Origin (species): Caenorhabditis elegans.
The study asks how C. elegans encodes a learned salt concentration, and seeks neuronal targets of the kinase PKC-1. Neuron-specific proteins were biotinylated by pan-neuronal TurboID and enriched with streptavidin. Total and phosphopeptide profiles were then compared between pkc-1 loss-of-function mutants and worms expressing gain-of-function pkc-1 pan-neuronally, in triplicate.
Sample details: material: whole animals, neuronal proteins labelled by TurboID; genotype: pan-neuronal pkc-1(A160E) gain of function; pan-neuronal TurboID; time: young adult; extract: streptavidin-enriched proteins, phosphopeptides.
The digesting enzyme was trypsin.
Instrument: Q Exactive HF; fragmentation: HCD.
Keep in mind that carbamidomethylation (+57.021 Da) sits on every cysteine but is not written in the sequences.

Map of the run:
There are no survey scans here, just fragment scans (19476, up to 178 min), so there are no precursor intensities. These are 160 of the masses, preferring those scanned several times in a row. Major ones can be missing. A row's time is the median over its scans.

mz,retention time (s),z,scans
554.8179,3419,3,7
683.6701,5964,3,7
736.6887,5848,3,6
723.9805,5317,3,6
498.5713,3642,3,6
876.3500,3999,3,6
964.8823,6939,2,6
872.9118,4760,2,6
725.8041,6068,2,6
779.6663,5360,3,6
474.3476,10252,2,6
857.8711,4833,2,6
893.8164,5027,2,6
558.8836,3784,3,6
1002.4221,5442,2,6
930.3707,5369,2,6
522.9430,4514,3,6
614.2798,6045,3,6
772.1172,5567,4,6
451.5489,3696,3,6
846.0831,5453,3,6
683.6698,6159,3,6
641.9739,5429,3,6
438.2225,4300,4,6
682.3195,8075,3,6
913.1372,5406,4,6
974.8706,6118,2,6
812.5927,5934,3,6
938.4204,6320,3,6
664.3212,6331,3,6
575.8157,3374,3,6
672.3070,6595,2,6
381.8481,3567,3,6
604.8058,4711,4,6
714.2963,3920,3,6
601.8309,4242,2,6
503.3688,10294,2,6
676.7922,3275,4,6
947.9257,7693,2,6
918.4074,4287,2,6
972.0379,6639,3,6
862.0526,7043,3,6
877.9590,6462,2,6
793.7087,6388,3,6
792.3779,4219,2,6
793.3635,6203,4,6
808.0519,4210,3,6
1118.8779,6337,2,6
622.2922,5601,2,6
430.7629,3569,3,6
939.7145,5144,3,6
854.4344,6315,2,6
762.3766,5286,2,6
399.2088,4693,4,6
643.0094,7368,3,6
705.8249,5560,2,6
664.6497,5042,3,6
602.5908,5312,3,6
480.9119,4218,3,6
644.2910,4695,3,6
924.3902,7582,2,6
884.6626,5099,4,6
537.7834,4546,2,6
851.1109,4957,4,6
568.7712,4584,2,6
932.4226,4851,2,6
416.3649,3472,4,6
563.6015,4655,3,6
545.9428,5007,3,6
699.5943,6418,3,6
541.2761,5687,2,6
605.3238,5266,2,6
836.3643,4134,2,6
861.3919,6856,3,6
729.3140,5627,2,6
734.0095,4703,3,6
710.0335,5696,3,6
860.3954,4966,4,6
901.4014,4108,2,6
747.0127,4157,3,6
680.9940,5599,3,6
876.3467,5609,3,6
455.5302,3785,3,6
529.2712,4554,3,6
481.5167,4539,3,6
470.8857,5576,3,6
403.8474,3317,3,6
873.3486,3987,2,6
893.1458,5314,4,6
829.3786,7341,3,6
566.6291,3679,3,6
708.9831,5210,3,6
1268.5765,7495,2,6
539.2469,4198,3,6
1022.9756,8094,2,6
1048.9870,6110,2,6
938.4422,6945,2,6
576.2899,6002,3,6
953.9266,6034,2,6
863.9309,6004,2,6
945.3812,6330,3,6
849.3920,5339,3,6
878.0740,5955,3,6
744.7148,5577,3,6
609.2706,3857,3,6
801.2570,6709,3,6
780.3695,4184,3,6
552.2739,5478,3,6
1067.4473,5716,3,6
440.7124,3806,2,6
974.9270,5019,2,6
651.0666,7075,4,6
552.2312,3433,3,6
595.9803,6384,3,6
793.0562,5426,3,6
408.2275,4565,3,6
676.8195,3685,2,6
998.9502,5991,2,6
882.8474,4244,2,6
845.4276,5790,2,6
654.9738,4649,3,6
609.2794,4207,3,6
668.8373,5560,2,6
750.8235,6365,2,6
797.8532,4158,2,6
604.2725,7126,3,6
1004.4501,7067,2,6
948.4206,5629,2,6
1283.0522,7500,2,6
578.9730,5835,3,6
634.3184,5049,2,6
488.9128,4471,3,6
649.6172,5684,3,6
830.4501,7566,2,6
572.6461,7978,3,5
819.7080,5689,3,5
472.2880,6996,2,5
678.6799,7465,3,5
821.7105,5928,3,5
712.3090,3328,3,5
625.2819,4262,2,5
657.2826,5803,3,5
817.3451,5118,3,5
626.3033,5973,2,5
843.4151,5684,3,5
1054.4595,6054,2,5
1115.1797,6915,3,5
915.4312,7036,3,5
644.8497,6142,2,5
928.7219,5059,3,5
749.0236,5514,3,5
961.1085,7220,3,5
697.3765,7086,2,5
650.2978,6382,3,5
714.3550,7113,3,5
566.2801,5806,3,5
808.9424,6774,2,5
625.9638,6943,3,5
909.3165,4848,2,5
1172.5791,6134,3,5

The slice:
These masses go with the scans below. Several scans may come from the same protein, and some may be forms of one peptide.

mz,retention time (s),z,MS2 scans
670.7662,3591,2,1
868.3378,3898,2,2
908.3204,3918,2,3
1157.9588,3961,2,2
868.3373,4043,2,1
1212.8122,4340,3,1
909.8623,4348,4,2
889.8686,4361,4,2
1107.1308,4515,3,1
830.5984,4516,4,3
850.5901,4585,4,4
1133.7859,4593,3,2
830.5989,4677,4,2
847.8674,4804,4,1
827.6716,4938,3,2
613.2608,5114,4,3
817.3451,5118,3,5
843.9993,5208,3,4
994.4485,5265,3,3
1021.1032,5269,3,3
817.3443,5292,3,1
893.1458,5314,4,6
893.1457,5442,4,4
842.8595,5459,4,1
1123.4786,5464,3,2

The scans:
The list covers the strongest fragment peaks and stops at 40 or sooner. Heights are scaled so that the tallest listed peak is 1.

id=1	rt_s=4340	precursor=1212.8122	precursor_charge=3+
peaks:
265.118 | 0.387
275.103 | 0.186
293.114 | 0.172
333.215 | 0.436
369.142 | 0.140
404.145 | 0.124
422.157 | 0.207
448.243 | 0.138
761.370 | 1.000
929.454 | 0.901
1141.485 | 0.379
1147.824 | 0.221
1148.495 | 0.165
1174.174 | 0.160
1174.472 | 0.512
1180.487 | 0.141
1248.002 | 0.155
Assignments: 333.215: y3 +SVK, 448.243: y4 +D, 761.370: y7 +PSE, 929.454: y9 +PA, 293.114: b2 +EY, 422.157: b3 +E, 275.103: b2-H2O, 404.145: b3-H2O, 265.118: a2
Peptide call: EYEVS[+79.9663]EDEDEHQQSQVQRDES[+79.9663]PAPSEDSVK, probability 30%; EYEVSEDEDEHQQS[+79.9663]QVQRDES[+79.9663]PAPSEDSVK, probability 25%
Source protein: AO13 ankyrin (unc-44, Q17343), if the peptide is right

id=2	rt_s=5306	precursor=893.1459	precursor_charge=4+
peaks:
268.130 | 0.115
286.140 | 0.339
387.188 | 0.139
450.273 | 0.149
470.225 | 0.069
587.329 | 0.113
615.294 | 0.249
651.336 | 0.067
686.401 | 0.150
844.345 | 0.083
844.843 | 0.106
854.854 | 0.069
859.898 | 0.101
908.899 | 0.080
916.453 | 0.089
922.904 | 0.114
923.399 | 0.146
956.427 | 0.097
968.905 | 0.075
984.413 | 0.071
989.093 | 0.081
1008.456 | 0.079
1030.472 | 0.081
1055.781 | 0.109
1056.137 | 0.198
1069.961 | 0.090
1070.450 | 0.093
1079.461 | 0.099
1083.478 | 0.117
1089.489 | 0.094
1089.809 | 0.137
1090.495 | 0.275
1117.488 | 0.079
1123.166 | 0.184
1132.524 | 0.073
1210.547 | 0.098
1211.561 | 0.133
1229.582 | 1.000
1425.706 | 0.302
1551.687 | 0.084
Assignments: 450.273: y4, 587.329: y5 +H, 686.401: y6 +V, 916.453: y8 +DD, 1132.524: y10 +SE, 1229.582: y11 +P, 615.294: y11++, 1425.706: y13 +PV, 908.899: y16++ +SHS[+79.9663], 1079.461: y19++ +PED, 989.093: y25+++, 1055.781: y27+++ +TV, 1089.489: y28+++ +T, 1123.166: y29+++ +T, 1211.561: y11-H2O, 1030.472: y19-H3PO4++, 1070.450: y19-H2O++, 286.140: b3-H2O, 387.188: b4-H2O
Peptide call: TTTTTVTEERYEPEDSHS[+79.9663]PVPSEDDVHGFVK, probability 75%; TTTTTVTEERYEPEDS[+79.9663]HSPVPSEDDVHGFVK, probability 15%
Source protein: AO13 ankyrin (unc-44, Q17343)

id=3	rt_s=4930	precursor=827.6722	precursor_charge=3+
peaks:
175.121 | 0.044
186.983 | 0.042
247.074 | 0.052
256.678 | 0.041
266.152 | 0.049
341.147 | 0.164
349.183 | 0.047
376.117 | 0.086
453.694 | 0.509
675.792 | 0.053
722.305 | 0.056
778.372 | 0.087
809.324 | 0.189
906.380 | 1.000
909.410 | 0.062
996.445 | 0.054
Assignments: 175.121: y1 +R, 349.183: y3 +SS, 722.305: y6 +EED, 809.324: y7 +S, 906.380: y8 +P, 453.694: y8++, 247.074: b2 +MD, 376.117: b3 +E, 909.410: b7, 996.445: b8 +S
Peptide call: MDELEKYSSES[+79.9663]PVPSEEDSSR, probability 70%; MDELEKYSS[+79.9663]ESPVPSEEDSSR, probability 10%; MDELEKYS[+79.9663]SESPVPSEEDSSR, probability 5%
Source protein: AO13 ankyrin (unc-44, Q17343)

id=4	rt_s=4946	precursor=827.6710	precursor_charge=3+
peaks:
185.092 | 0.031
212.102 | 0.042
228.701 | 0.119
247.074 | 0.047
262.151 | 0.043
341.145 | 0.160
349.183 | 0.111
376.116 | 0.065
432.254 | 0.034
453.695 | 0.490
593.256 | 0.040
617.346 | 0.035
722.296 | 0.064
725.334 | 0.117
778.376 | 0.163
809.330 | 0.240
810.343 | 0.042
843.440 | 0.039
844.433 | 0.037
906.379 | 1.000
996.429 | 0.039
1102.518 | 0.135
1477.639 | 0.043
Assignments: 262.151: y2 +SR, 349.183: y3 +S, 593.256: y5 +ED, 722.296: y6 +E, 809.330: y7 +S, 906.379: y8 +P, 453.695: y8++, 1102.518: y10 +PV, 247.074: b2 +MD, 376.116: b3 +E, 996.429: b8, 1477.639: b13-H3PO4, 185.092: PS internal
Peptide call: MDELEKYSSES[+79.9663]PVPSEEDSSR, probability 75%; MDELEKYSS[+79.9663]ESPVPSEEDSSR, probability 20%
Source protein: AO13 ankyrin (unc-44, Q17343)

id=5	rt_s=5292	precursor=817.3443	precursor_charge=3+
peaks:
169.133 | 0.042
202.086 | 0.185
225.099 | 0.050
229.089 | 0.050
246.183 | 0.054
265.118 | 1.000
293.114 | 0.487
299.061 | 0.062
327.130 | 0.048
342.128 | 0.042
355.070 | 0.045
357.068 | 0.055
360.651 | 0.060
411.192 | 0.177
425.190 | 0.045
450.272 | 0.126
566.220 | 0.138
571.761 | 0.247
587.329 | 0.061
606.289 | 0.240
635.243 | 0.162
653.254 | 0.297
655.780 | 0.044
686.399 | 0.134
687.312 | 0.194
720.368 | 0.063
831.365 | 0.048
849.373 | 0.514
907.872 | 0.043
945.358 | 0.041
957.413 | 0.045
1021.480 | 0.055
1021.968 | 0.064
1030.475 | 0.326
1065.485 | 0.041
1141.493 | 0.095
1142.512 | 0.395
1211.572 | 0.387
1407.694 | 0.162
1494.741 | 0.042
Assignments: 246.183: y2 +VK, 450.272: y4 +GF, 587.329: y5 +H, 686.399: y6 +V, 293.114: b2 +YE, 945.358: b8, 1211.572: y11-H3PO4, 606.289: y11-H3PO4++, 1407.694: y13-H3PO4, 957.413: y17-H2O++, 1030.475: y19-H3PO4++, 265.118: a2, 225.099: SH internal, 342.128: PED internal, 566.220: PEDSH internal, 653.254: PEDSHS internal
Peptide call: YEPEDSHSPVPS[+79.9663]EDDVHGFVK, probability 90%
Source protein: AO13 ankyrin (unc-44, Q17343)

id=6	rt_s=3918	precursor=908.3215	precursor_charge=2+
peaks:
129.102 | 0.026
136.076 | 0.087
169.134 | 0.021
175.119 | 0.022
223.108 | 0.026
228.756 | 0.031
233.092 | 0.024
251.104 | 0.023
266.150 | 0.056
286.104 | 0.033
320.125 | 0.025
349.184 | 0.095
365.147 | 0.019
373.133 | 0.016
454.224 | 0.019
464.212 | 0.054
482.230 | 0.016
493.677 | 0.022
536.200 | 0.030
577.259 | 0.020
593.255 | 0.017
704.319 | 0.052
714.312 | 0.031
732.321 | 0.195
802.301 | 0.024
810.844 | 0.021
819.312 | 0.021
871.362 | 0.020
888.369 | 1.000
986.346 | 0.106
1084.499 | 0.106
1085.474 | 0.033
Assignments: 175.119: y1 +R, 349.184: y3 +SS, 464.212: y4 +D, 593.255: y5 +E, 986.346: y8 +PS[+79.9663]E, 493.677: y8++, 251.104: b2 +YS, 888.369: y8-H3PO4, 1084.499: y10-H3PO4, 233.092: b2-H2O, 320.125: b3-H2O, 536.200: b5-H3PO4, 732.321: b7-H3PO4, 223.108: a2, 136.076: immonium Y
Peptide call: YSSES[+79.9663]PVPS[+79.9663]EEDSSR, probability 65%; YSS[+79.9663]ESPVPS[+79.9663]EEDSSR, probability 30%
Source protein: AO13 ankyrin (unc-44, Q17343)

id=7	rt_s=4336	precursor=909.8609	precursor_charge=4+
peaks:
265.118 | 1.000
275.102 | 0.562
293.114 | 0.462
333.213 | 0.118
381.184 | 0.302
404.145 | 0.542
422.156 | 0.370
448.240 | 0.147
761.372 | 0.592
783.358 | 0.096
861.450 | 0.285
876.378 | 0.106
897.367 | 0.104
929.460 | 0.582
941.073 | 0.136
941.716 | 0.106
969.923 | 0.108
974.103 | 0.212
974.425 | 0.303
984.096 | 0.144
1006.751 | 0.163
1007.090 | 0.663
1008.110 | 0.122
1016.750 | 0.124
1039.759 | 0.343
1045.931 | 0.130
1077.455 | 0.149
Assignments: 333.213: y3 +SVK, 448.240: y4 +D, 761.372: y7 +PSE, 381.184: y7++, 929.460: y9 +PA, 969.923: y17++, 293.114: b2 +EY, 422.156: b3 +E, 275.102: b2-H2O, 404.145: b3-H2O, 265.118: a2
Peptide call: EYEVS[+79.9663]EDEDEHQQSQVQRDES[+79.9663]PAPSEDSVK, probability 30%; EYEVSEDEDEHQQS[+79.9663]QVQRDES[+79.9663]PAPSEDSVK, probability 25%
Source protein: AO13 ankyrin (unc-44, Q17343), if the peptide is right

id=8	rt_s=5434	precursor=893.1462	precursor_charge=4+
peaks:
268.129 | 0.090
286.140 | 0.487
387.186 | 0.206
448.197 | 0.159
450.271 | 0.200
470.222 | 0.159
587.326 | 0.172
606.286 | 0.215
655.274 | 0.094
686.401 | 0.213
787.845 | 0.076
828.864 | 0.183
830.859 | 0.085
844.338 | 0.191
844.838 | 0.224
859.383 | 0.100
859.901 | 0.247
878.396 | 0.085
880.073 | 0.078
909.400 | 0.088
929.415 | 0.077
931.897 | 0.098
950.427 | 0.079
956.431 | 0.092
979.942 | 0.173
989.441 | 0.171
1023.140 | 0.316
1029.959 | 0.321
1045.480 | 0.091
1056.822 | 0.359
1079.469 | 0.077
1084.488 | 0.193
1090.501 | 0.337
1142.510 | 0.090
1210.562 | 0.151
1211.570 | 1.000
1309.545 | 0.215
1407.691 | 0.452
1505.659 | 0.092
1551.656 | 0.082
Compared with scan 5, this peptide measures about 1119.54 Da heavier. The peaks in common include scan 5's y4, y5 and y6.
Assignments: 450.271: y4, 587.326: y5 +H, 686.401: y6 +V, 1045.480: y9 +EDD, 1309.545: y11 +PS[+79.9663], 655.274: y11++, 1505.659: y13 +PV, 1079.469: y19++, 989.441: b17++, 1211.570: y11-H3PO4, 606.286: y11-H3PO4++, 1407.691: y13-H3PO4, 787.845: y14-H2O++, 859.901: y16-H3PO4++, 286.140: b3-H2O, 387.186: b4-H2O, 1551.656: b27-H2O++
Peptide call: TTTTTVTEERYEPEDSHSPVPS[+79.9663]EDDVHGFVK, probability 90%
Source protein: AO13 ankyrin (unc-44, Q17343)

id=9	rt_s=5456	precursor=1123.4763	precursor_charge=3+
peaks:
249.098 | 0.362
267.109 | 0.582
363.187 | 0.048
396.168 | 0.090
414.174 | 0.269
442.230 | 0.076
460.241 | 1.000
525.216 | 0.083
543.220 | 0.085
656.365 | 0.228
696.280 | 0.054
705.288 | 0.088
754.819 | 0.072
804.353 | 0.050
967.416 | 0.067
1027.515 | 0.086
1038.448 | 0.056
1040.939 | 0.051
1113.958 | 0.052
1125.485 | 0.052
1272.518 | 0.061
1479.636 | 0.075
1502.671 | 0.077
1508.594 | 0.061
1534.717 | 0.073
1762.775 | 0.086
Assignments: 363.187: y3 +SEK, 460.241: y4 +P, 656.365: y6 +PV, 967.416: y9 +SGS[+79.9663], 1038.448: y10 +A, 1125.485: y11 +S, 267.109: b2 +EH, 414.174: b3 +F, 543.220: b4 +E, 1272.518: b10, 705.288: b11++ +H, 754.819: b12++ +V, 804.353: b13++ +V, 1040.939: b17++, 442.230: y4-H2O, 1027.515: y11-H3PO4, 1534.717: y15-H3PO4, 1502.671: y27-H3PO4++, 249.098: b2-H2O, 396.168: b3-H2O, 525.216: b4-H2O, 696.280: b11-H2O++, 1113.958: b18-NH3++
Peptide call: EHFELEDDQEHVVESQEYSASGS[+79.9663]PVPSEK, probability 80%; EHFELEDDQEHVVESQEYSAS[+79.9663]GSPVPSEK, probability 15%
Source protein: AO13 ankyrin (unc-44, Q17343)

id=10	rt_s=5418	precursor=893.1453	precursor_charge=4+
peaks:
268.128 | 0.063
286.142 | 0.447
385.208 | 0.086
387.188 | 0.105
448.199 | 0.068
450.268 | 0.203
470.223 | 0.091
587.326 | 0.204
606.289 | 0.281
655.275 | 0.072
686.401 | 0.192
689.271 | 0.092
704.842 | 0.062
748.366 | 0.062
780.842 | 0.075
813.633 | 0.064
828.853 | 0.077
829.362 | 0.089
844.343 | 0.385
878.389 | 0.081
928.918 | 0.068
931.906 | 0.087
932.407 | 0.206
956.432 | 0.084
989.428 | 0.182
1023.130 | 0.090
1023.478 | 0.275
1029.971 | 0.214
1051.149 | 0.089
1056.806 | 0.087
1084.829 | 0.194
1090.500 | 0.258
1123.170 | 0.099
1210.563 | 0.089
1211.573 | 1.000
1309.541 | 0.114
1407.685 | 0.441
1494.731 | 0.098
Same precursor as scan 8 and at about the same time. Recurring here: scan 8's b17++, y4, y5, y6, y11 and y11++.
Assignments: 450.268: y4, 587.326: y5 +H, 686.401: y6 +V, 1309.541: y11, 655.275: y11++, 1123.170: y29+++, 989.428: b17++, 1211.573: y11-H3PO4, 606.289: y11-H3PO4++, 1407.685: y13-H3PO4, 1494.731: y14-H3PO4, 286.142: b3-H2O, 387.188: b4-H2O
Peptide call: TTTTTVTEERYEPEDSHSPVPS[+79.9663]EDDVHGFVK, probability 60%
Source protein: AO13 ankyrin (unc-44, Q17343), if the peptide is right

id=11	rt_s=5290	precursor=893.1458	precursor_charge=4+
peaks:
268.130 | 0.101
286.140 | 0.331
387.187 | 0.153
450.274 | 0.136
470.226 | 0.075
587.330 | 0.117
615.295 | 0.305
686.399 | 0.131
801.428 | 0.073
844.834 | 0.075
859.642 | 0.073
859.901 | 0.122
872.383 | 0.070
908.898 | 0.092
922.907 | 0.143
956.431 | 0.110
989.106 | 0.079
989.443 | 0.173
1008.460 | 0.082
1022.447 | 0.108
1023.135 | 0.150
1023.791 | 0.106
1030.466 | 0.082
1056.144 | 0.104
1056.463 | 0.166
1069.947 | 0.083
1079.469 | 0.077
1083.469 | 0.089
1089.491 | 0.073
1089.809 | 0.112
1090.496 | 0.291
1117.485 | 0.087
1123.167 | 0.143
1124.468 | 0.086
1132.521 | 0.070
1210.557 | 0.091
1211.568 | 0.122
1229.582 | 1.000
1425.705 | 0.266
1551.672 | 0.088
The same precursor as scan 8, but 2 min earlier. A modification may sit on another residue here, which would move the fragments between the two sites. Shared peaks include scan 8's b17++, y4, y5, y6 and y19++.
Assignments: 450.274: y4, 587.330: y5 +H, 686.399: y6 +V, 801.428: y7 +D, 1132.521: y10 +SED, 1229.582: y11 +P, 615.295: y11++, 1425.705: y13 +PV, 908.898: y16++ +SHS[+79.9663], 1079.469: y19++ +PED, 989.106: y25+++, 1089.491: y28+++ +TTV, 1123.167: y29+++ +T, 989.443: b17++, 1211.568: y11-H2O, 859.901: y16-H3PO4++, 1030.466: y19-H3PO4++, 286.140: b3-H2O, 387.187: b4-H2O, 1551.672: b27-H2O++
Peptide call: TTTTTVTEERYEPEDSHS[+79.9663]PVPSEDDVHGFVK, probability 85%
Source protein: AO13 ankyrin (unc-44, Q17343)

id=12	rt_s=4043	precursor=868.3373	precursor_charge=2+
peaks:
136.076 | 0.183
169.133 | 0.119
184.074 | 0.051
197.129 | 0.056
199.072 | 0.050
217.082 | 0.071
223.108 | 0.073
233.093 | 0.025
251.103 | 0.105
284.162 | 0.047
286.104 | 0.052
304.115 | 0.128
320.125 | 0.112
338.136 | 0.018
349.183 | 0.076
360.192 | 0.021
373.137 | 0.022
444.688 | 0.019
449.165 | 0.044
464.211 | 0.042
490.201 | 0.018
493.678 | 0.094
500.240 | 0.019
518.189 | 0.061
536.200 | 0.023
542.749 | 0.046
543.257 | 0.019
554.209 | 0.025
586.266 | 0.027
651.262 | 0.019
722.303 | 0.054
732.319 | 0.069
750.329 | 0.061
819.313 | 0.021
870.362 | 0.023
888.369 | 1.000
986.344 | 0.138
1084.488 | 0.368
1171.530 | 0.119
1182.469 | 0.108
Assignments: 349.183: y3 +SSR, 464.211: y4 +D, 986.344: y8, 493.678: y8++, 1182.469: y10 +PV, 251.103: b2 +YS, 338.136: b3 +S, 554.209: b5 +ES, 651.262: b6 +P, 750.329: b7 +V, 888.369: y8-H3PO4, 444.688: y8-H3PO4++, 1084.488: y10-H3PO4, 542.749: y10-H3PO4++, 1171.530: y11-H3PO4, 586.266: y11-H3PO4++, 233.093: b2-H2O, 320.125: b3-H2O, 449.165: b4-H2O, 536.200: b5-H2O, 732.319: b7-H2O, 223.108: a2, 169.133: PV-CO internal, 197.129: PV internal, 199.072: SE-H2O internal, 217.082: SE internal, 284.162: SPV internal, 286.104: SSE-H2O internal, 304.115: SSE internal, 136.076: immonium Y
Peptide call: YSSESPVPS[+79.9663]EEDSSR, probability 99%
Source protein: AO13 ankyrin (unc-44, Q17343)

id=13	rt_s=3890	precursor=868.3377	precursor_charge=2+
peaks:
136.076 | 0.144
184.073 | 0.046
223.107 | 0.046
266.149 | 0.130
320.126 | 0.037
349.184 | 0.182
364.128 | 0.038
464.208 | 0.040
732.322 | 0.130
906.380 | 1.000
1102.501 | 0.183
Assignments: 349.184: y3 +SSR, 464.208: y4 +D, 906.380: y8, 1102.501: y10 +PV, 320.126: b3-H2O, 732.322: b7-H3PO4, 223.107: a2, 364.128: S[+79.9663]PV internal, 136.076: immonium Y
Peptide call: YSSES[+79.9663]PVPSEEDSSR, probability 50%; YSS[+79.9663]ESPVPSEEDSSR, probability 20%; YS[+79.9663]SESPVPSEEDSSR, probability 15%
Source protein: AO13 ankyrin (unc-44, Q17343)

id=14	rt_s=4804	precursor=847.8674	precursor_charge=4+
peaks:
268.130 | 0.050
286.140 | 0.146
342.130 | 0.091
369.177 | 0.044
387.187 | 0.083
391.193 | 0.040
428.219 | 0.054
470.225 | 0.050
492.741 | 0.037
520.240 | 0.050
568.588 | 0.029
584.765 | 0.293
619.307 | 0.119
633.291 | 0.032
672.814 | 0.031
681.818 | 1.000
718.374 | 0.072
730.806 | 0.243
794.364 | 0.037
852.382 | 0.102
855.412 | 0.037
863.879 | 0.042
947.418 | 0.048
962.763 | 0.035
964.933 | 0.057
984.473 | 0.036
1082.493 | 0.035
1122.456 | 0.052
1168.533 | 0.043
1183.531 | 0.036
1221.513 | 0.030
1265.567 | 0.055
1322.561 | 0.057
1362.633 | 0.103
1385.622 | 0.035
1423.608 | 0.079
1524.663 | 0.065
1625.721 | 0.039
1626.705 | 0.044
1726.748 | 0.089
Assignments: 391.193: y3 +SER, 520.240: y4 +E, 619.307: y5 +V, 718.374: y6 +V, 428.219: y7++ +H, 984.473: y8 +E, 492.741: y8++, 730.806: y12++, 794.364: b14++, 964.933: b17++ +PED, 1168.533: y10-H3PO4, 584.765: y10-H3PO4++, 1265.567: y11-H3PO4, 633.291: y11-H3PO4++, 1362.633: y12-H3PO4, 681.818: y12-H3PO4++, 852.382: y15-H3PO4++, 286.140: b3-H2O, 387.187: b4-H2O, 342.130: PED internal
Peptide call: TTTTTTTVTHEHFEPEDPPS[+79.9663]DEHVVESER, probability 90%
Source protein: AO13 ankyrin (unc-44, Q17343)

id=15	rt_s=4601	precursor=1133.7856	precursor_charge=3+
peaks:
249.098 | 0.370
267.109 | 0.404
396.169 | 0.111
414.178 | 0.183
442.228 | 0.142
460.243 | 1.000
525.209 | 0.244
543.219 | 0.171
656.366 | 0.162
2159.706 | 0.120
Assignments: 460.243: y4, 656.366: y6 +PV, 267.109: b2 +EH, 414.178: b3 +F, 543.219: b4 +E, 442.228: y4-H2O, 249.098: b2-H2O, 396.169: b3-H2O, 525.209: b4-H2O
Peptide call: EHFEPEDDHS[+79.9663]HVVESQEYSASGS[+79.9663]PVPSEK, probability 10%; EHFEPEDDHSHVVESQEYS[+79.9663]ASGS[+79.9663]PVPSEK, probability 10%; EHFEPEDDHSHVVESQEYSAS[+79.9663]GS[+79.9663]PVPSEK, probability 10%; EHFEPEDDHSHVVES[+79.9663]QEYSASGS[+79.9663]PVPSEK, probability 5%
Source protein: AO13 ankyrin (unc-44, Q17343), if the peptide is right

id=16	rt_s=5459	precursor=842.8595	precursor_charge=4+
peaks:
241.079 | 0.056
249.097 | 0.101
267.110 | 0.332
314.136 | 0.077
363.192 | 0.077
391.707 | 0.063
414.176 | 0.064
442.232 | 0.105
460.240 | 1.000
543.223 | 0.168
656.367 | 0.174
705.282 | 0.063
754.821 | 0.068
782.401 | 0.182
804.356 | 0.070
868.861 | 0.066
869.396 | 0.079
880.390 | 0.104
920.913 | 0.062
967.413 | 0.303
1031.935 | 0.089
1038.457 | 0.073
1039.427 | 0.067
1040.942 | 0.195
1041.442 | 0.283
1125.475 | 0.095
Assignments: 363.192: y3 +SEK, 460.240: y4 +P, 656.367: y6 +PV, 880.390: y8 +GS[+79.9663], 967.413: y9 +S, 1038.457: y10 +A, 1125.475: y11 +S, 267.110: b2 +EH, 414.176: b3 +F, 543.223: b4 +E, 705.282: b11++, 754.821: b12++ +V, 804.356: b13++ +V, 868.861: b14++ +E, 1040.942: b17++ +SQE, 442.232: y4-H2O, 782.401: y8-H3PO4, 391.707: y8-H3PO4++, 249.097: b2-H2O, 1031.935: b17-H2O++, 314.136: PSE internal, 1041.442: b17++ 13C
Peptide call: EHFELEDDQEHVVESQEYSASGS[+79.9663]PVPSEK, probability 99%
Source protein: AO13 ankyrin (unc-44, Q17343)

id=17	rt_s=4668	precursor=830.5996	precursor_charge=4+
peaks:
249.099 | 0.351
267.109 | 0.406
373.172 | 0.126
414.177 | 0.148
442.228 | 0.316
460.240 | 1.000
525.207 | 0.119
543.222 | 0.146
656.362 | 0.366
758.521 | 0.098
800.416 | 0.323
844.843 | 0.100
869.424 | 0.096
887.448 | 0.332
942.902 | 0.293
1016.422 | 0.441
Assignments: 460.240: y4, 656.362: y6 +PV, 800.416: y8 +GS, 887.448: y9 +S, 267.109: b2 +EH, 414.177: b3 +F, 543.222: b4 +E, 1016.422: b17++, 442.228: y4-H2O, 249.099: b2-H2O, 525.207: b4-H2O, 942.902: b16-H2O++
Peptide call: EHFEPEDDHSHVVESQEYS[+79.9663]ASGSPVPSEK, probability 50%; EHFEPEDDHSHVVESQEY[+79.9663]SASGSPVPSEK, probability 15%; EHFEPEDDHS[+79.9663]HVVESQEYSASGSPVPSEK, probability 10%; EHFEPEDDHSHVVES[+79.9663]QEYSASGSPVPSEK, probability 5%
Source protein: AO13 ankyrin (unc-44, Q17343)

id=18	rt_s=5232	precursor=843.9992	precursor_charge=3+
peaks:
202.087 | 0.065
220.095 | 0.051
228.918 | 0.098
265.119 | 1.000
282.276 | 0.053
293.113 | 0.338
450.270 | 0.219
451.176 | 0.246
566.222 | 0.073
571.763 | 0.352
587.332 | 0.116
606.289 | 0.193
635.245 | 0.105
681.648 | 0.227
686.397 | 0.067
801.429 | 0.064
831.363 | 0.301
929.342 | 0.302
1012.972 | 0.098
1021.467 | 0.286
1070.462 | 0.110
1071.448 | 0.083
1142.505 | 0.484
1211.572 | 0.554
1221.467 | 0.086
Against scan 5, the neutral mass is about 79.96 Da heavier. Shared peaks include that scan's b2, y4, y5 and y6.
Assignments: 450.270: y4, 587.332: y5 +H, 686.397: y6 +V, 801.429: y7 +D, 293.113: b2 +YE, 1221.467: b10, 1211.572: y11-H3PO4, 606.289: y11-H3PO4++, 1070.462: y19-H3PO4++, 265.119: a2, 566.222: PEDSH internal
Peptide call: YEPEDSHS[+79.9663]PVPS[+79.9663]EDDVHGFVK, probability 70%; YEPEDS[+79.9663]HSPVPS[+79.9663]EDDVHGFVK, probability 15%
Source protein: AO13 ankyrin (unc-44, Q17343)

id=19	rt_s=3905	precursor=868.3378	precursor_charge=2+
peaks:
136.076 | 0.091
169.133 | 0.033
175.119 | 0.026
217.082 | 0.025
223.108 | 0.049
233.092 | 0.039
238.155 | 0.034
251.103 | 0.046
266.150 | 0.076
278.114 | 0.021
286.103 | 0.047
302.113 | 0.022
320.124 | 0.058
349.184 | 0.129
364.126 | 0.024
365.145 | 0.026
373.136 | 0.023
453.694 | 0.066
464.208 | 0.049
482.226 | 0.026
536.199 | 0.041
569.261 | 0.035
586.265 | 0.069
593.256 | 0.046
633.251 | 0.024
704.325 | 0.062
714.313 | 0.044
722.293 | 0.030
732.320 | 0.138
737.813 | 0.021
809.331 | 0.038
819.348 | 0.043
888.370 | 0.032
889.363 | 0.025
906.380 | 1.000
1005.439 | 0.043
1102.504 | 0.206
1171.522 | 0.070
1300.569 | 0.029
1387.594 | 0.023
The same precursor as scan 12, but 2 min earlier. A modification may sit on another residue here, which would move the fragments between the two sites. Recurring here: that scan's b2, y3 and y4.
Assignments: 175.119: y1 +R, 349.184: y3 +SS, 464.208: y4 +D, 593.256: y5 +E, 722.293: y6 +E, 809.331: y7 +S, 906.380: y8 +P, 453.694: y8++, 1005.439: y9 +V, 1102.504: y10 +P, 251.103: b2 +YS, 888.370: y8-H2O, 889.363: y8-NH3, 1171.522: y11-H3PO4, 586.265: y11-H3PO4++, 1300.569: y12-H3PO4, 1387.594: y13-H3PO4, 737.813: y14-H3PO4++, 233.092: b2-H2O, 320.124: b3-H2O, 536.199: b5-H3PO4, 633.251: b6-H3PO4, 732.320: b7-H3PO4, 223.108: a2, 819.348: p-H3PO4++, 217.082: SE internal, 364.126: S[+79.9663]PV internal, 136.076: immonium Y
Peptide call: YSSES[+79.9663]PVPSEEDSSR, probability 99%
Source protein: AO13 ankyrin (unc-44, Q17343)

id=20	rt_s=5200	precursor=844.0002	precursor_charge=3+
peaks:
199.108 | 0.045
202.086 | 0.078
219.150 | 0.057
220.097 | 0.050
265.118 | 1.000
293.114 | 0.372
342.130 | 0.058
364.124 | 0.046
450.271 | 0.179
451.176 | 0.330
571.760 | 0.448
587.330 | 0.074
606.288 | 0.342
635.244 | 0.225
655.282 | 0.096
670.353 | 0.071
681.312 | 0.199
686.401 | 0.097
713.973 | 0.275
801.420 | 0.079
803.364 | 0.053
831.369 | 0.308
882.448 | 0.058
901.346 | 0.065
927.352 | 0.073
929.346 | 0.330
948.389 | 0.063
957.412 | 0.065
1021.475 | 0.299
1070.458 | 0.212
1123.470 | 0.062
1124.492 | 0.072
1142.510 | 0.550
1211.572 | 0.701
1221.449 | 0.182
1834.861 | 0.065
Relative to scan 5, the neutral mass is about 79.97 Da heavier. Recurring here: scan 5's b2, y4, y5 and y6.
Assignments: 450.271: y4, 587.330: y5 +H, 686.401: y6 +V, 801.420: y7 +D, 655.282: y11++, 293.114: b2 +YE, 1221.449: b10, 1211.572: y11-H3PO4, 606.288: y11-H3PO4++, 957.412: y17-H3PO4++, 1070.458: y19-H3PO4++, 927.352: b8-H3PO4, 1123.470: b10-H3PO4, 265.118: a2, 342.130: PED internal, 364.124: S[+79.9663]PV internal
Peptide call: YEPEDSHS[+79.9663]PVPS[+79.9663]EDDVHGFVK, probability 65%; YEPEDS[+79.9663]HSPVPS[+79.9663]EDDVHGFVK, probability 20%
Source protein: AO13 ankyrin (unc-44, Q17343)

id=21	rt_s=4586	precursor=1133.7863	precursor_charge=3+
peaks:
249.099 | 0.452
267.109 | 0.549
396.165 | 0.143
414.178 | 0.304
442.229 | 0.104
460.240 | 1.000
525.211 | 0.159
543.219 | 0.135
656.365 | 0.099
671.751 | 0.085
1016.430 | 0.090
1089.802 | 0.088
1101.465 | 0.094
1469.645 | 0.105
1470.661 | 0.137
Assignments: 460.240: y4, 656.365: y6 +PV, 267.109: b2 +EH, 414.178: b3 +F, 543.219: b4 +E, 442.229: y4-H2O, 249.099: b2-H2O, 396.165: b3-H2O, 525.211: b4-H2O, 671.751: b11-H3PO4++
Peptide call: EHFEPEDDHS[+79.9663]HVVESQEYSASGS[+79.9663]PVPSEK, probability 10%; EHFEPEDDHSHVVESQEYSAS[+79.9663]GS[+79.9663]PVPSEK, probability 10%; EHFEPEDDHSHVVESQEYS[+79.9663]ASGS[+79.9663]PVPSEK, probability 10%; EHFEPEDDHSHVVESQEY[+79.9663]SASGS[+79.9663]PVPSEK, probability 5%
Source protein: AO13 ankyrin (unc-44, Q17343), if the peptide is right

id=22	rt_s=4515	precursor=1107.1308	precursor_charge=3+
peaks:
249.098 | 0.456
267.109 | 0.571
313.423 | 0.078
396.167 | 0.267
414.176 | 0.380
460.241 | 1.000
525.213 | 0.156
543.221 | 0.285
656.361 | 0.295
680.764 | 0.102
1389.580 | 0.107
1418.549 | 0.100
Assignments: 460.241: y4, 656.361: y6 +PV, 267.109: b2 +EH, 414.176: b3 +F, 543.221: b4 +E, 680.764: b11++, 249.098: b2-H2O, 396.167: b3-H2O, 525.213: b4-H2O
Peptide call: EHFEPEDDHSHVVESQEYSASGS[+79.9663]PVPSEK, probability 35%; EHFEPEDDHSHVVESQEYSAS[+79.9663]GSPVPSEK, probability 10%; EHFEPEDDHSHVVESQEYS[+79.9663]ASGSPVPSEK, probability 10%
Source protein: AO13 ankyrin (unc-44, Q17343), if the peptide is right

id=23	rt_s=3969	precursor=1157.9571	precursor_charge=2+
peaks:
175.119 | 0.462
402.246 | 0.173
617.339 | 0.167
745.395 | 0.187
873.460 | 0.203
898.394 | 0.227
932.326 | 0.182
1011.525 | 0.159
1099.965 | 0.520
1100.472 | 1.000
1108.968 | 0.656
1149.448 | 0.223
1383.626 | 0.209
Assignments: 175.119: y1 +R, 402.246: y3 +VQ, 617.339: y5 +SQ, 745.395: y6 +Q, 873.460: y7 +Q, 1383.626: y11, 898.394: y15-H3PO4++, 1108.968: p-H3PO4++, 1149.448: p-NH3++
Peptide call: EYEVS[+79.9663]EDEDEHQQSQVQR, probability 85%
Source protein: AO13 ankyrin (unc-44, Q17343)

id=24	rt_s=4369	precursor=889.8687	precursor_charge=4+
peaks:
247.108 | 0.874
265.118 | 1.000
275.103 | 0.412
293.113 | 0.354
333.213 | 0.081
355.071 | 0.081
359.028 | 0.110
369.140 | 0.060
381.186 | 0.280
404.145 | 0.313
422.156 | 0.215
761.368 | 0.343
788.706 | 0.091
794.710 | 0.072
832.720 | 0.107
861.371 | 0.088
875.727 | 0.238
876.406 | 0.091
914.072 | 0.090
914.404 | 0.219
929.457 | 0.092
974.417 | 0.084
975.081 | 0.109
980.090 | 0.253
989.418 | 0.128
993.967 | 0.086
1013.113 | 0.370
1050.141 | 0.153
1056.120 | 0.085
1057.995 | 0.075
Assignments: 333.213: y3 +SVK, 761.368: y7, 381.186: y7++, 929.457: y9 +PA, 293.113: b2 +EY, 422.156: b3 +E, 275.103: b2-H2O, 404.145: b3-H2O, 265.118: a2
Peptide call: EYEVSEDEDEHQQSQVQRDES[+79.9663]PAPSEDSVK, probability 40%; EYEVS[+79.9663]EDEDEHQQSQVQRDESPAPSEDSVK, probability 15%; EYEVSEDEDEHQQS[+79.9663]QVQRDESPAPSEDSVK, probability 10%
Source protein: AO13 ankyrin (unc-44, Q17343), if the peptide is right

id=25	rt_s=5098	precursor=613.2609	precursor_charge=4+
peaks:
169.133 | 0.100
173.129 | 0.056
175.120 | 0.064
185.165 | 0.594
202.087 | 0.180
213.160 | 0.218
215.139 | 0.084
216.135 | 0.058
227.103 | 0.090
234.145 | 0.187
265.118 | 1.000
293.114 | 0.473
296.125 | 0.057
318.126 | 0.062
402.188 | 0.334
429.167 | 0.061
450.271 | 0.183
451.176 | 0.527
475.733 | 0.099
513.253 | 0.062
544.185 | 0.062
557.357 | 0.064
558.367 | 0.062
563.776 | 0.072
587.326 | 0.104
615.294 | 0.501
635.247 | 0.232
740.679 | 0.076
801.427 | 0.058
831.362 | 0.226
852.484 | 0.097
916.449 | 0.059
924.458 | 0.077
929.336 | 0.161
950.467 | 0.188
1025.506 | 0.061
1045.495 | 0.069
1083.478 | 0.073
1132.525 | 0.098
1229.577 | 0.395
The same neutral mass as scan 5, at another charge, but 3 min earlier. A modification may sit on another residue here, which would move the fragments between the two sites. Shared peaks include that scan's b2, y4 and y5.
Assignments: 450.271: y4, 587.326: y5 +H, 801.427: y7 +DV, 916.449: y8 +D, 1045.495: y9 +E, 1132.525: y10 +S, 1229.577: y11 +P, 615.294: y11++, 293.114: b2 +YE, 265.118: a2, 227.103: EP internal, 544.185: PSEDD internal
Peptide call: YEPEDSHS[+79.9663]PVPSEDDVHGFVK, probability 70%; YEPEDS[+79.9663]HSPVPSEDDVHGFVK, probability 15%
Source protein: AO13 ankyrin (unc-44, Q17343)

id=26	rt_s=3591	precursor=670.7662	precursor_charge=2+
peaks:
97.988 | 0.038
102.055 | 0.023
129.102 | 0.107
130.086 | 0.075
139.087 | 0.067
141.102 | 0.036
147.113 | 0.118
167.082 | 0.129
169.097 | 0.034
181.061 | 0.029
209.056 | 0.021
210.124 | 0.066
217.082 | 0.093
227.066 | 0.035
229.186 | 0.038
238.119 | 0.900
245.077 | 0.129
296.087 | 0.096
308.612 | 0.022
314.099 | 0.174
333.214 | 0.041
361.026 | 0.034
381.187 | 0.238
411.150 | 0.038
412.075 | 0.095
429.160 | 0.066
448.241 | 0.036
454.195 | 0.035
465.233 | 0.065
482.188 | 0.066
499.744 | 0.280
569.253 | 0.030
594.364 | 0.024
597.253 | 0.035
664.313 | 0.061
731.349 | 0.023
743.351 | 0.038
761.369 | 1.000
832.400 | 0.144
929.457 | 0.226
Assignments: 147.113: y1 +K, 333.214: y3 +SV, 448.241: y4 +D, 664.313: y6 +SE, 761.369: y7 +P, 381.187: y7++, 832.400: y8 +A, 929.457: y9 +P, 465.233: y9++, 245.077: b2 +DE, 412.075: b3 +S[+79.9663], 129.102: y1-H2O, 130.086: y1-NH3, 743.351: y7-H2O, 499.744: y10-H3PO4++, 227.066: b2-H2O, 314.099: b3-H3PO4, 411.150: b4-H3PO4, 482.188: b5-H3PO4, 217.082: a2, 141.102: PA-CO internal, 169.097: PA internal, 429.160: PSED internal, 597.253: PAPSED internal, 102.055: immonium E
Peptide call: DES[+79.9663]PAPSEDSVK, probability 99%
Source protein: AO13 ankyrin (unc-44, Q17343)

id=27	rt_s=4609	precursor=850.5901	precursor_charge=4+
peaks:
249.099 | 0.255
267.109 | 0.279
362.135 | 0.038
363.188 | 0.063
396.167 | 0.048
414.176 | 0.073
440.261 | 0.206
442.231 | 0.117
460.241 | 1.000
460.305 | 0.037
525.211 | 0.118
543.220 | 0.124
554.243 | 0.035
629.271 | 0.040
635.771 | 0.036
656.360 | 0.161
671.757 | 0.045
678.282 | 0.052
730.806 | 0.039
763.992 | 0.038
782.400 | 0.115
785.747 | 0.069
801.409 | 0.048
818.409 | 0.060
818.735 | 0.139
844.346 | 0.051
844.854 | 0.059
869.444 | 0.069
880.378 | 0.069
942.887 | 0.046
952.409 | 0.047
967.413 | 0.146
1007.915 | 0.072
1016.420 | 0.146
Assignments: 363.188: y3 +SEK, 460.241: y4 +P, 656.360: y6 +PV, 880.378: y8 +GS[+79.9663], 967.413: y9 +S, 267.109: b2 +EH, 414.176: b3 +F, 543.220: b4 +E, 844.346: b14++, 1016.420: b17++ +SQE, 442.231: y4-H2O, 782.400: y8-H3PO4, 869.444: y9-H3PO4, 554.243: y11-H3PO4++, 635.771: y12-H3PO4++, 249.099: b2-H2O, 396.167: b3-H2O, 525.211: b4-H2O, 671.757: b11-H2O++, 942.887: b16-H2O++, 1007.915: b17-NH3++, 844.854: b14++ 13C
Peptide call: EHFEPEDDHSHVVESQEYS[+79.9663]ASGS[+79.9663]PVPSEK, probability 60%; EHFEPEDDHSHVVESQEY[+79.9663]SASGS[+79.9663]PVPSEK, probability 15%; EHFEPEDDHS[+79.9663]HVVESQEYSASGS[+79.9663]PVPSEK, probability 5%
Source protein: AO13 ankyrin (unc-44, Q17343)

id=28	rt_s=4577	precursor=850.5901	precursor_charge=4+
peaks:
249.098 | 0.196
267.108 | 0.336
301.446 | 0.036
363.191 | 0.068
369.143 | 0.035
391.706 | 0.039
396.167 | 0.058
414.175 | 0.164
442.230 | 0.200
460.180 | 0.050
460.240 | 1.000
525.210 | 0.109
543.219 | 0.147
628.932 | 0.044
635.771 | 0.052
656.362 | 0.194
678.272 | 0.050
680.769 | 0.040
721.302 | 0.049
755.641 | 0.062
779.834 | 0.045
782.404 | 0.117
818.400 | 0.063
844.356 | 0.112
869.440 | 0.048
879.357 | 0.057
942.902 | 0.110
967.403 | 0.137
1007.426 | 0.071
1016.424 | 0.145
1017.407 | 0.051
Assignments: 363.191: y3 +SEK, 460.240: y4 +P, 656.362: y6 +PV, 967.403: y9 +SGS[+79.9663], 267.108: b2 +EH, 414.175: b3 +F, 543.219: b4 +E, 680.769: b11++, 779.834: b13++ +VV, 844.356: b14++ +E, 1016.424: b17++ +SQE, 442.230: y4-H2O, 782.404: y8-H3PO4, 391.706: y8-H3PO4++, 869.440: y9-H3PO4, 635.771: y12-H3PO4++, 249.098: b2-H2O, 396.167: b3-H2O, 525.210: b4-H2O, 721.302: b12-H2O++, 942.902: b16-H2O++, 1007.426: b17-H2O++
Peptide call: EHFEPEDDHSHVVESQEYS[+79.9663]ASGS[+79.9663]PVPSEK, probability 50%; EHFEPEDDHSHVVESQEY[+79.9663]SASGS[+79.9663]PVPSEK, probability 25%; EHFEPEDDHSHVVES[+79.9663]QEYSASGS[+79.9663]PVPSEK, probability 5%
Source protein: AO13 ankyrin (unc-44, Q17343), if the peptide is right

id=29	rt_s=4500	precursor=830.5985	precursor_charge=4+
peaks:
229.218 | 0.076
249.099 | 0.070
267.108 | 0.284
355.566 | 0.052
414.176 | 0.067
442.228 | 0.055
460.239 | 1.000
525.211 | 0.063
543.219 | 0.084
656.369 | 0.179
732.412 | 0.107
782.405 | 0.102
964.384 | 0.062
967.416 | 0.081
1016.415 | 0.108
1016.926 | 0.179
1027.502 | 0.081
Assignments: 460.239: y4, 967.416: y9, 267.108: b2 +EH, 414.176: b3 +F, 543.219: b4 +E, 1016.415: b17++, 442.228: y4-H2O, 782.405: y8-H3PO4, 1027.502: y11-H3PO4, 249.099: b2-H2O, 525.211: b4-H2O
Peptide call: EHFEPEDDHSHVVESQEYSASGS[+79.9663]PVPSEK, probability 85%
Source protein: AO13 ankyrin (unc-44, Q17343)

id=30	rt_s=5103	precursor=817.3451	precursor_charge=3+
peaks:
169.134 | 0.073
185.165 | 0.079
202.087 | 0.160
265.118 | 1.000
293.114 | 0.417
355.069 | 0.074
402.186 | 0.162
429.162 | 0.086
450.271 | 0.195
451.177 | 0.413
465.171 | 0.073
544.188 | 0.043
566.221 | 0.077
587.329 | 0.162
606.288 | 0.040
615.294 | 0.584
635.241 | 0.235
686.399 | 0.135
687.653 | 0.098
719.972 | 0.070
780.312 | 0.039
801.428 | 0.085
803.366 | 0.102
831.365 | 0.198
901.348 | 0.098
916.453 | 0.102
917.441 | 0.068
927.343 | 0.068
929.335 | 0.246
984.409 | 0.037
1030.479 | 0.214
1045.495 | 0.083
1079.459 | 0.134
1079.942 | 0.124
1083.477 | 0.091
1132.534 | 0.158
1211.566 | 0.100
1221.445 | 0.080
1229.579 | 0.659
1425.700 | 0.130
The same precursor as scan 5, but 3 min earlier. A modification may sit on another residue here, which would move the fragments between the two sites. Recurring here: that scan's b2, y4, y5 and y6.
Assignments: 450.271: y4, 587.329: y5 +H, 686.399: y6 +V, 801.428: y7 +D, 916.453: y8 +D, 1045.495: y9 +E, 1132.534: y10 +S, 1229.579: y11 +P, 615.294: y11++, 1425.700: y13 +PV, 1079.459: y19++, 719.972: y19+++, 293.114: b2 +YE, 1221.445: b10, 1211.566: y11-H2O, 606.288: y11-H2O++, 1030.479: y19-H3PO4++, 927.343: b8-H3PO4, 265.118: a2, 429.162: PEDS internal, 544.188: PSEDD internal, 566.221: PEDSH internal
Peptide call: YEPEDSHS[+79.9663]PVPSEDDVHGFVK, probability 70%; YEPEDS[+79.9663]HSPVPSEDDVHGFVK, probability 25%
Source protein: AO13 ankyrin (unc-44, Q17343)

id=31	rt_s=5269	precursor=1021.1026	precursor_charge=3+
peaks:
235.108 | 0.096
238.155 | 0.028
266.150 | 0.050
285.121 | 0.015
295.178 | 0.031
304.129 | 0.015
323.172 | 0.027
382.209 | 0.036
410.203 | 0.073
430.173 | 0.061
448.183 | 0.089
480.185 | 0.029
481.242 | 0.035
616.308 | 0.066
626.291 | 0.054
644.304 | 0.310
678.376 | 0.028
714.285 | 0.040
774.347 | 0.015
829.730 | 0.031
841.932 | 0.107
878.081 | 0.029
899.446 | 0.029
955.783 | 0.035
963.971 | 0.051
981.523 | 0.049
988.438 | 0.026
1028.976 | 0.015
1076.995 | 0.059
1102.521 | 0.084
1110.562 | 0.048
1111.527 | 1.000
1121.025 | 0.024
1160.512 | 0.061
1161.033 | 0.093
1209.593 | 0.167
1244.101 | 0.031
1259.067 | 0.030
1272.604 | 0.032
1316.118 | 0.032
Assignments: 678.376: y6, 981.523: y9 +TTT, 1110.562: y10 +E, 841.932: y15++, 899.446: y16++ +D, 963.971: y17++ +E, 1160.512: y20++ +PS[+79.9663]E, 235.108: b2 +YA, 1111.527: y20-H3PO4++, 1209.593: y22-H3PO4++, 304.129: b3-H2O, 448.183: b5-H3PO4, 644.304: b7-H3PO4, 988.438: p-H3PO4+++
Peptide call: YASGS[+79.9663]PVPS[+79.9663]EEDSSREIETTTTTTVTR, probability 65%; YAS[+79.9663]GSPVPS[+79.9663]EEDSSREIETTTTTTVTR, probability 20%
Source protein: AO13 ankyrin (unc-44, Q17343)

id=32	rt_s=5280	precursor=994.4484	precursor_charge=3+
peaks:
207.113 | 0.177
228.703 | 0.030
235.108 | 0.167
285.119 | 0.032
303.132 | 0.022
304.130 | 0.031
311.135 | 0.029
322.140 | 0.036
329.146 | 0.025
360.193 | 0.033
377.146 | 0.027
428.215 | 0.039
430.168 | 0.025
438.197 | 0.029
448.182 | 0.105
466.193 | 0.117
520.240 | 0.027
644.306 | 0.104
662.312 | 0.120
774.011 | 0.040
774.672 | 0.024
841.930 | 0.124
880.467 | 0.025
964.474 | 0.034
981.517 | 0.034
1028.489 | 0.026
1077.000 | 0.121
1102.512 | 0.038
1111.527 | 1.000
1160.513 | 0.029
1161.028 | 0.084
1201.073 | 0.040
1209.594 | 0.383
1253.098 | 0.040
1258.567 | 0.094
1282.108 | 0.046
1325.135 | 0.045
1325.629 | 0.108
Assignments: 880.467: y8, 981.517: y9 +T, 841.930: y15++, 1028.489: y18++ +EED, 1160.513: y20++ +PS[+79.9663], 1258.567: y22++ +PV, 235.108: b2 +YA, 322.140: b3 +S, 466.193: b5 +GS, 662.312: b7 +PV, 1111.527: y20-H3PO4++, 1209.594: y22-H3PO4++, 1253.098: y23-H3PO4++, 1325.135: y25-H3PO4++, 304.130: b3-H2O, 448.182: b5-H2O, 644.306: b7-H2O, 207.113: a2, 438.197: a5, 303.132: ASGS internal, 329.146: SGSP internal, 1325.629: y25-H3PO4++ 13C
Peptide call: YASGSPVPS[+79.9663]EEDSSREIETTTTTTVTR, probability 90%
Source protein: AO13 ankyrin (unc-44, Q17343)

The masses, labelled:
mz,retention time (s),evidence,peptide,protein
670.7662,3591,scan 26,DES[+79.9663]PAPSEDSVK,unc-44
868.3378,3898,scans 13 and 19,YSSES[+79.9663]PVPSEEDSSR,unc-44
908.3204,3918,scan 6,YSSES[+79.9663]PVPS[+79.9663]EEDSSR (site uncertain),unc-44
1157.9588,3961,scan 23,EYEVS[+79.9663]EDEDEHQQSQVQR,unc-44
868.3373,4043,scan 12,YSSESPVPS[+79.9663]EEDSSR,unc-44
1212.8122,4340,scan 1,EYEVS[+79.9663]EDEDEHQQSQVQRDES[+79.9663]PAPSEDSVK (only a guess),"unc-44, if the peptide is right"
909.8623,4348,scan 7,EYEVS[+79.9663]EDEDEHQQSQVQRDES[+79.9663]PAPSEDSVK (only a guess),"unc-44, if the peptide is right"
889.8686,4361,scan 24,EYEVSEDEDEHQQSQVQRDES[+79.9663]PAPSEDSVK (only a guess),"unc-44, if the peptide is right"
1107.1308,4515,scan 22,EHFEPEDDHSHVVESQEYSASGS[+79.9663]PVPSEK (only a guess),"unc-44, if the peptide is right"
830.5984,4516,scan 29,EHFEPEDDHSHVVESQEYSASGS[+79.9663]PVPSEK,unc-44
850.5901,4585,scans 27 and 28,EHFEPEDDHSHVVESQEYS[+79.9663]ASGS[+79.9663]PVPSEK (site uncertain),unc-44
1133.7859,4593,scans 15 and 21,EHFEPEDDHS[+79.9663]HVVESQEYSASGS[+79.9663]PVPSEK (only a guess),"unc-44, if the peptide is right"
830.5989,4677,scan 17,EHFEPEDDHSHVVESQEYS[+79.9663]ASGSPVPSEK (site uncertain),unc-44
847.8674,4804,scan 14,TTTTTTTVTHEHFEPEDPPS[+79.9663]DEHVVESER,unc-44
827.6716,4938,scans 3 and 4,MDELEKYSSES[+79.9663]PVPSEEDSSR (site uncertain),unc-44
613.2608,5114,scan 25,YEPEDSHS[+79.9663]PVPSEDDVHGFVK (site uncertain),unc-44
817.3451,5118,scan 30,YEPEDSHS[+79.9663]PVPSEDDVHGFVK (site uncertain),unc-44
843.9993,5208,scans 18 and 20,YEPEDSHS[+79.9663]PVPS[+79.9663]EDDVHGFVK (site uncertain),unc-44
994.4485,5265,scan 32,YASGSPVPS[+79.9663]EEDSSREIETTTTTTVTR,unc-44
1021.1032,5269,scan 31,YASGS[+79.9663]PVPS[+79.9663]EEDSSREIETTTTTTVTR (site uncertain),unc-44
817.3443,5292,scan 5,YEPEDSHSPVPS[+79.9663]EDDVHGFVK,unc-44
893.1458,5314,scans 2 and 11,TTTTTVTEERYEPEDSHS[+79.9663]PVPSEDDVHGFVK,unc-44
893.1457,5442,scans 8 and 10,TTTTTVTEERYEPEDSHSPVPS[+79.9663]EDDVHGFVK,unc-44
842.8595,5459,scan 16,EHFELEDDQEHVVESQEYSASGS[+79.9663]PVPSEK,unc-44
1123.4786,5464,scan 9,EHFELEDDQEHVVESQEYSASGS[+79.9663]PVPSEK (site uncertain),unc-44

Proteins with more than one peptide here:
- Scans 2, 3, 4, 5, 6, 8, 9, 11, 12, 13, 14, 16, 17, 18, 19, 20, 23, 25, 26, 27, 29, 30, 31 and 32: 10 peptides of AO13 ankyrin (unc-44, Q17343). These scans cover residues 4713-4742, 4748-4863, 4939-4959 and 4972-5000 of its 6994 residues. Scans 1, 7, 10, 15, 21, 22, 24 and 28 may belong here too.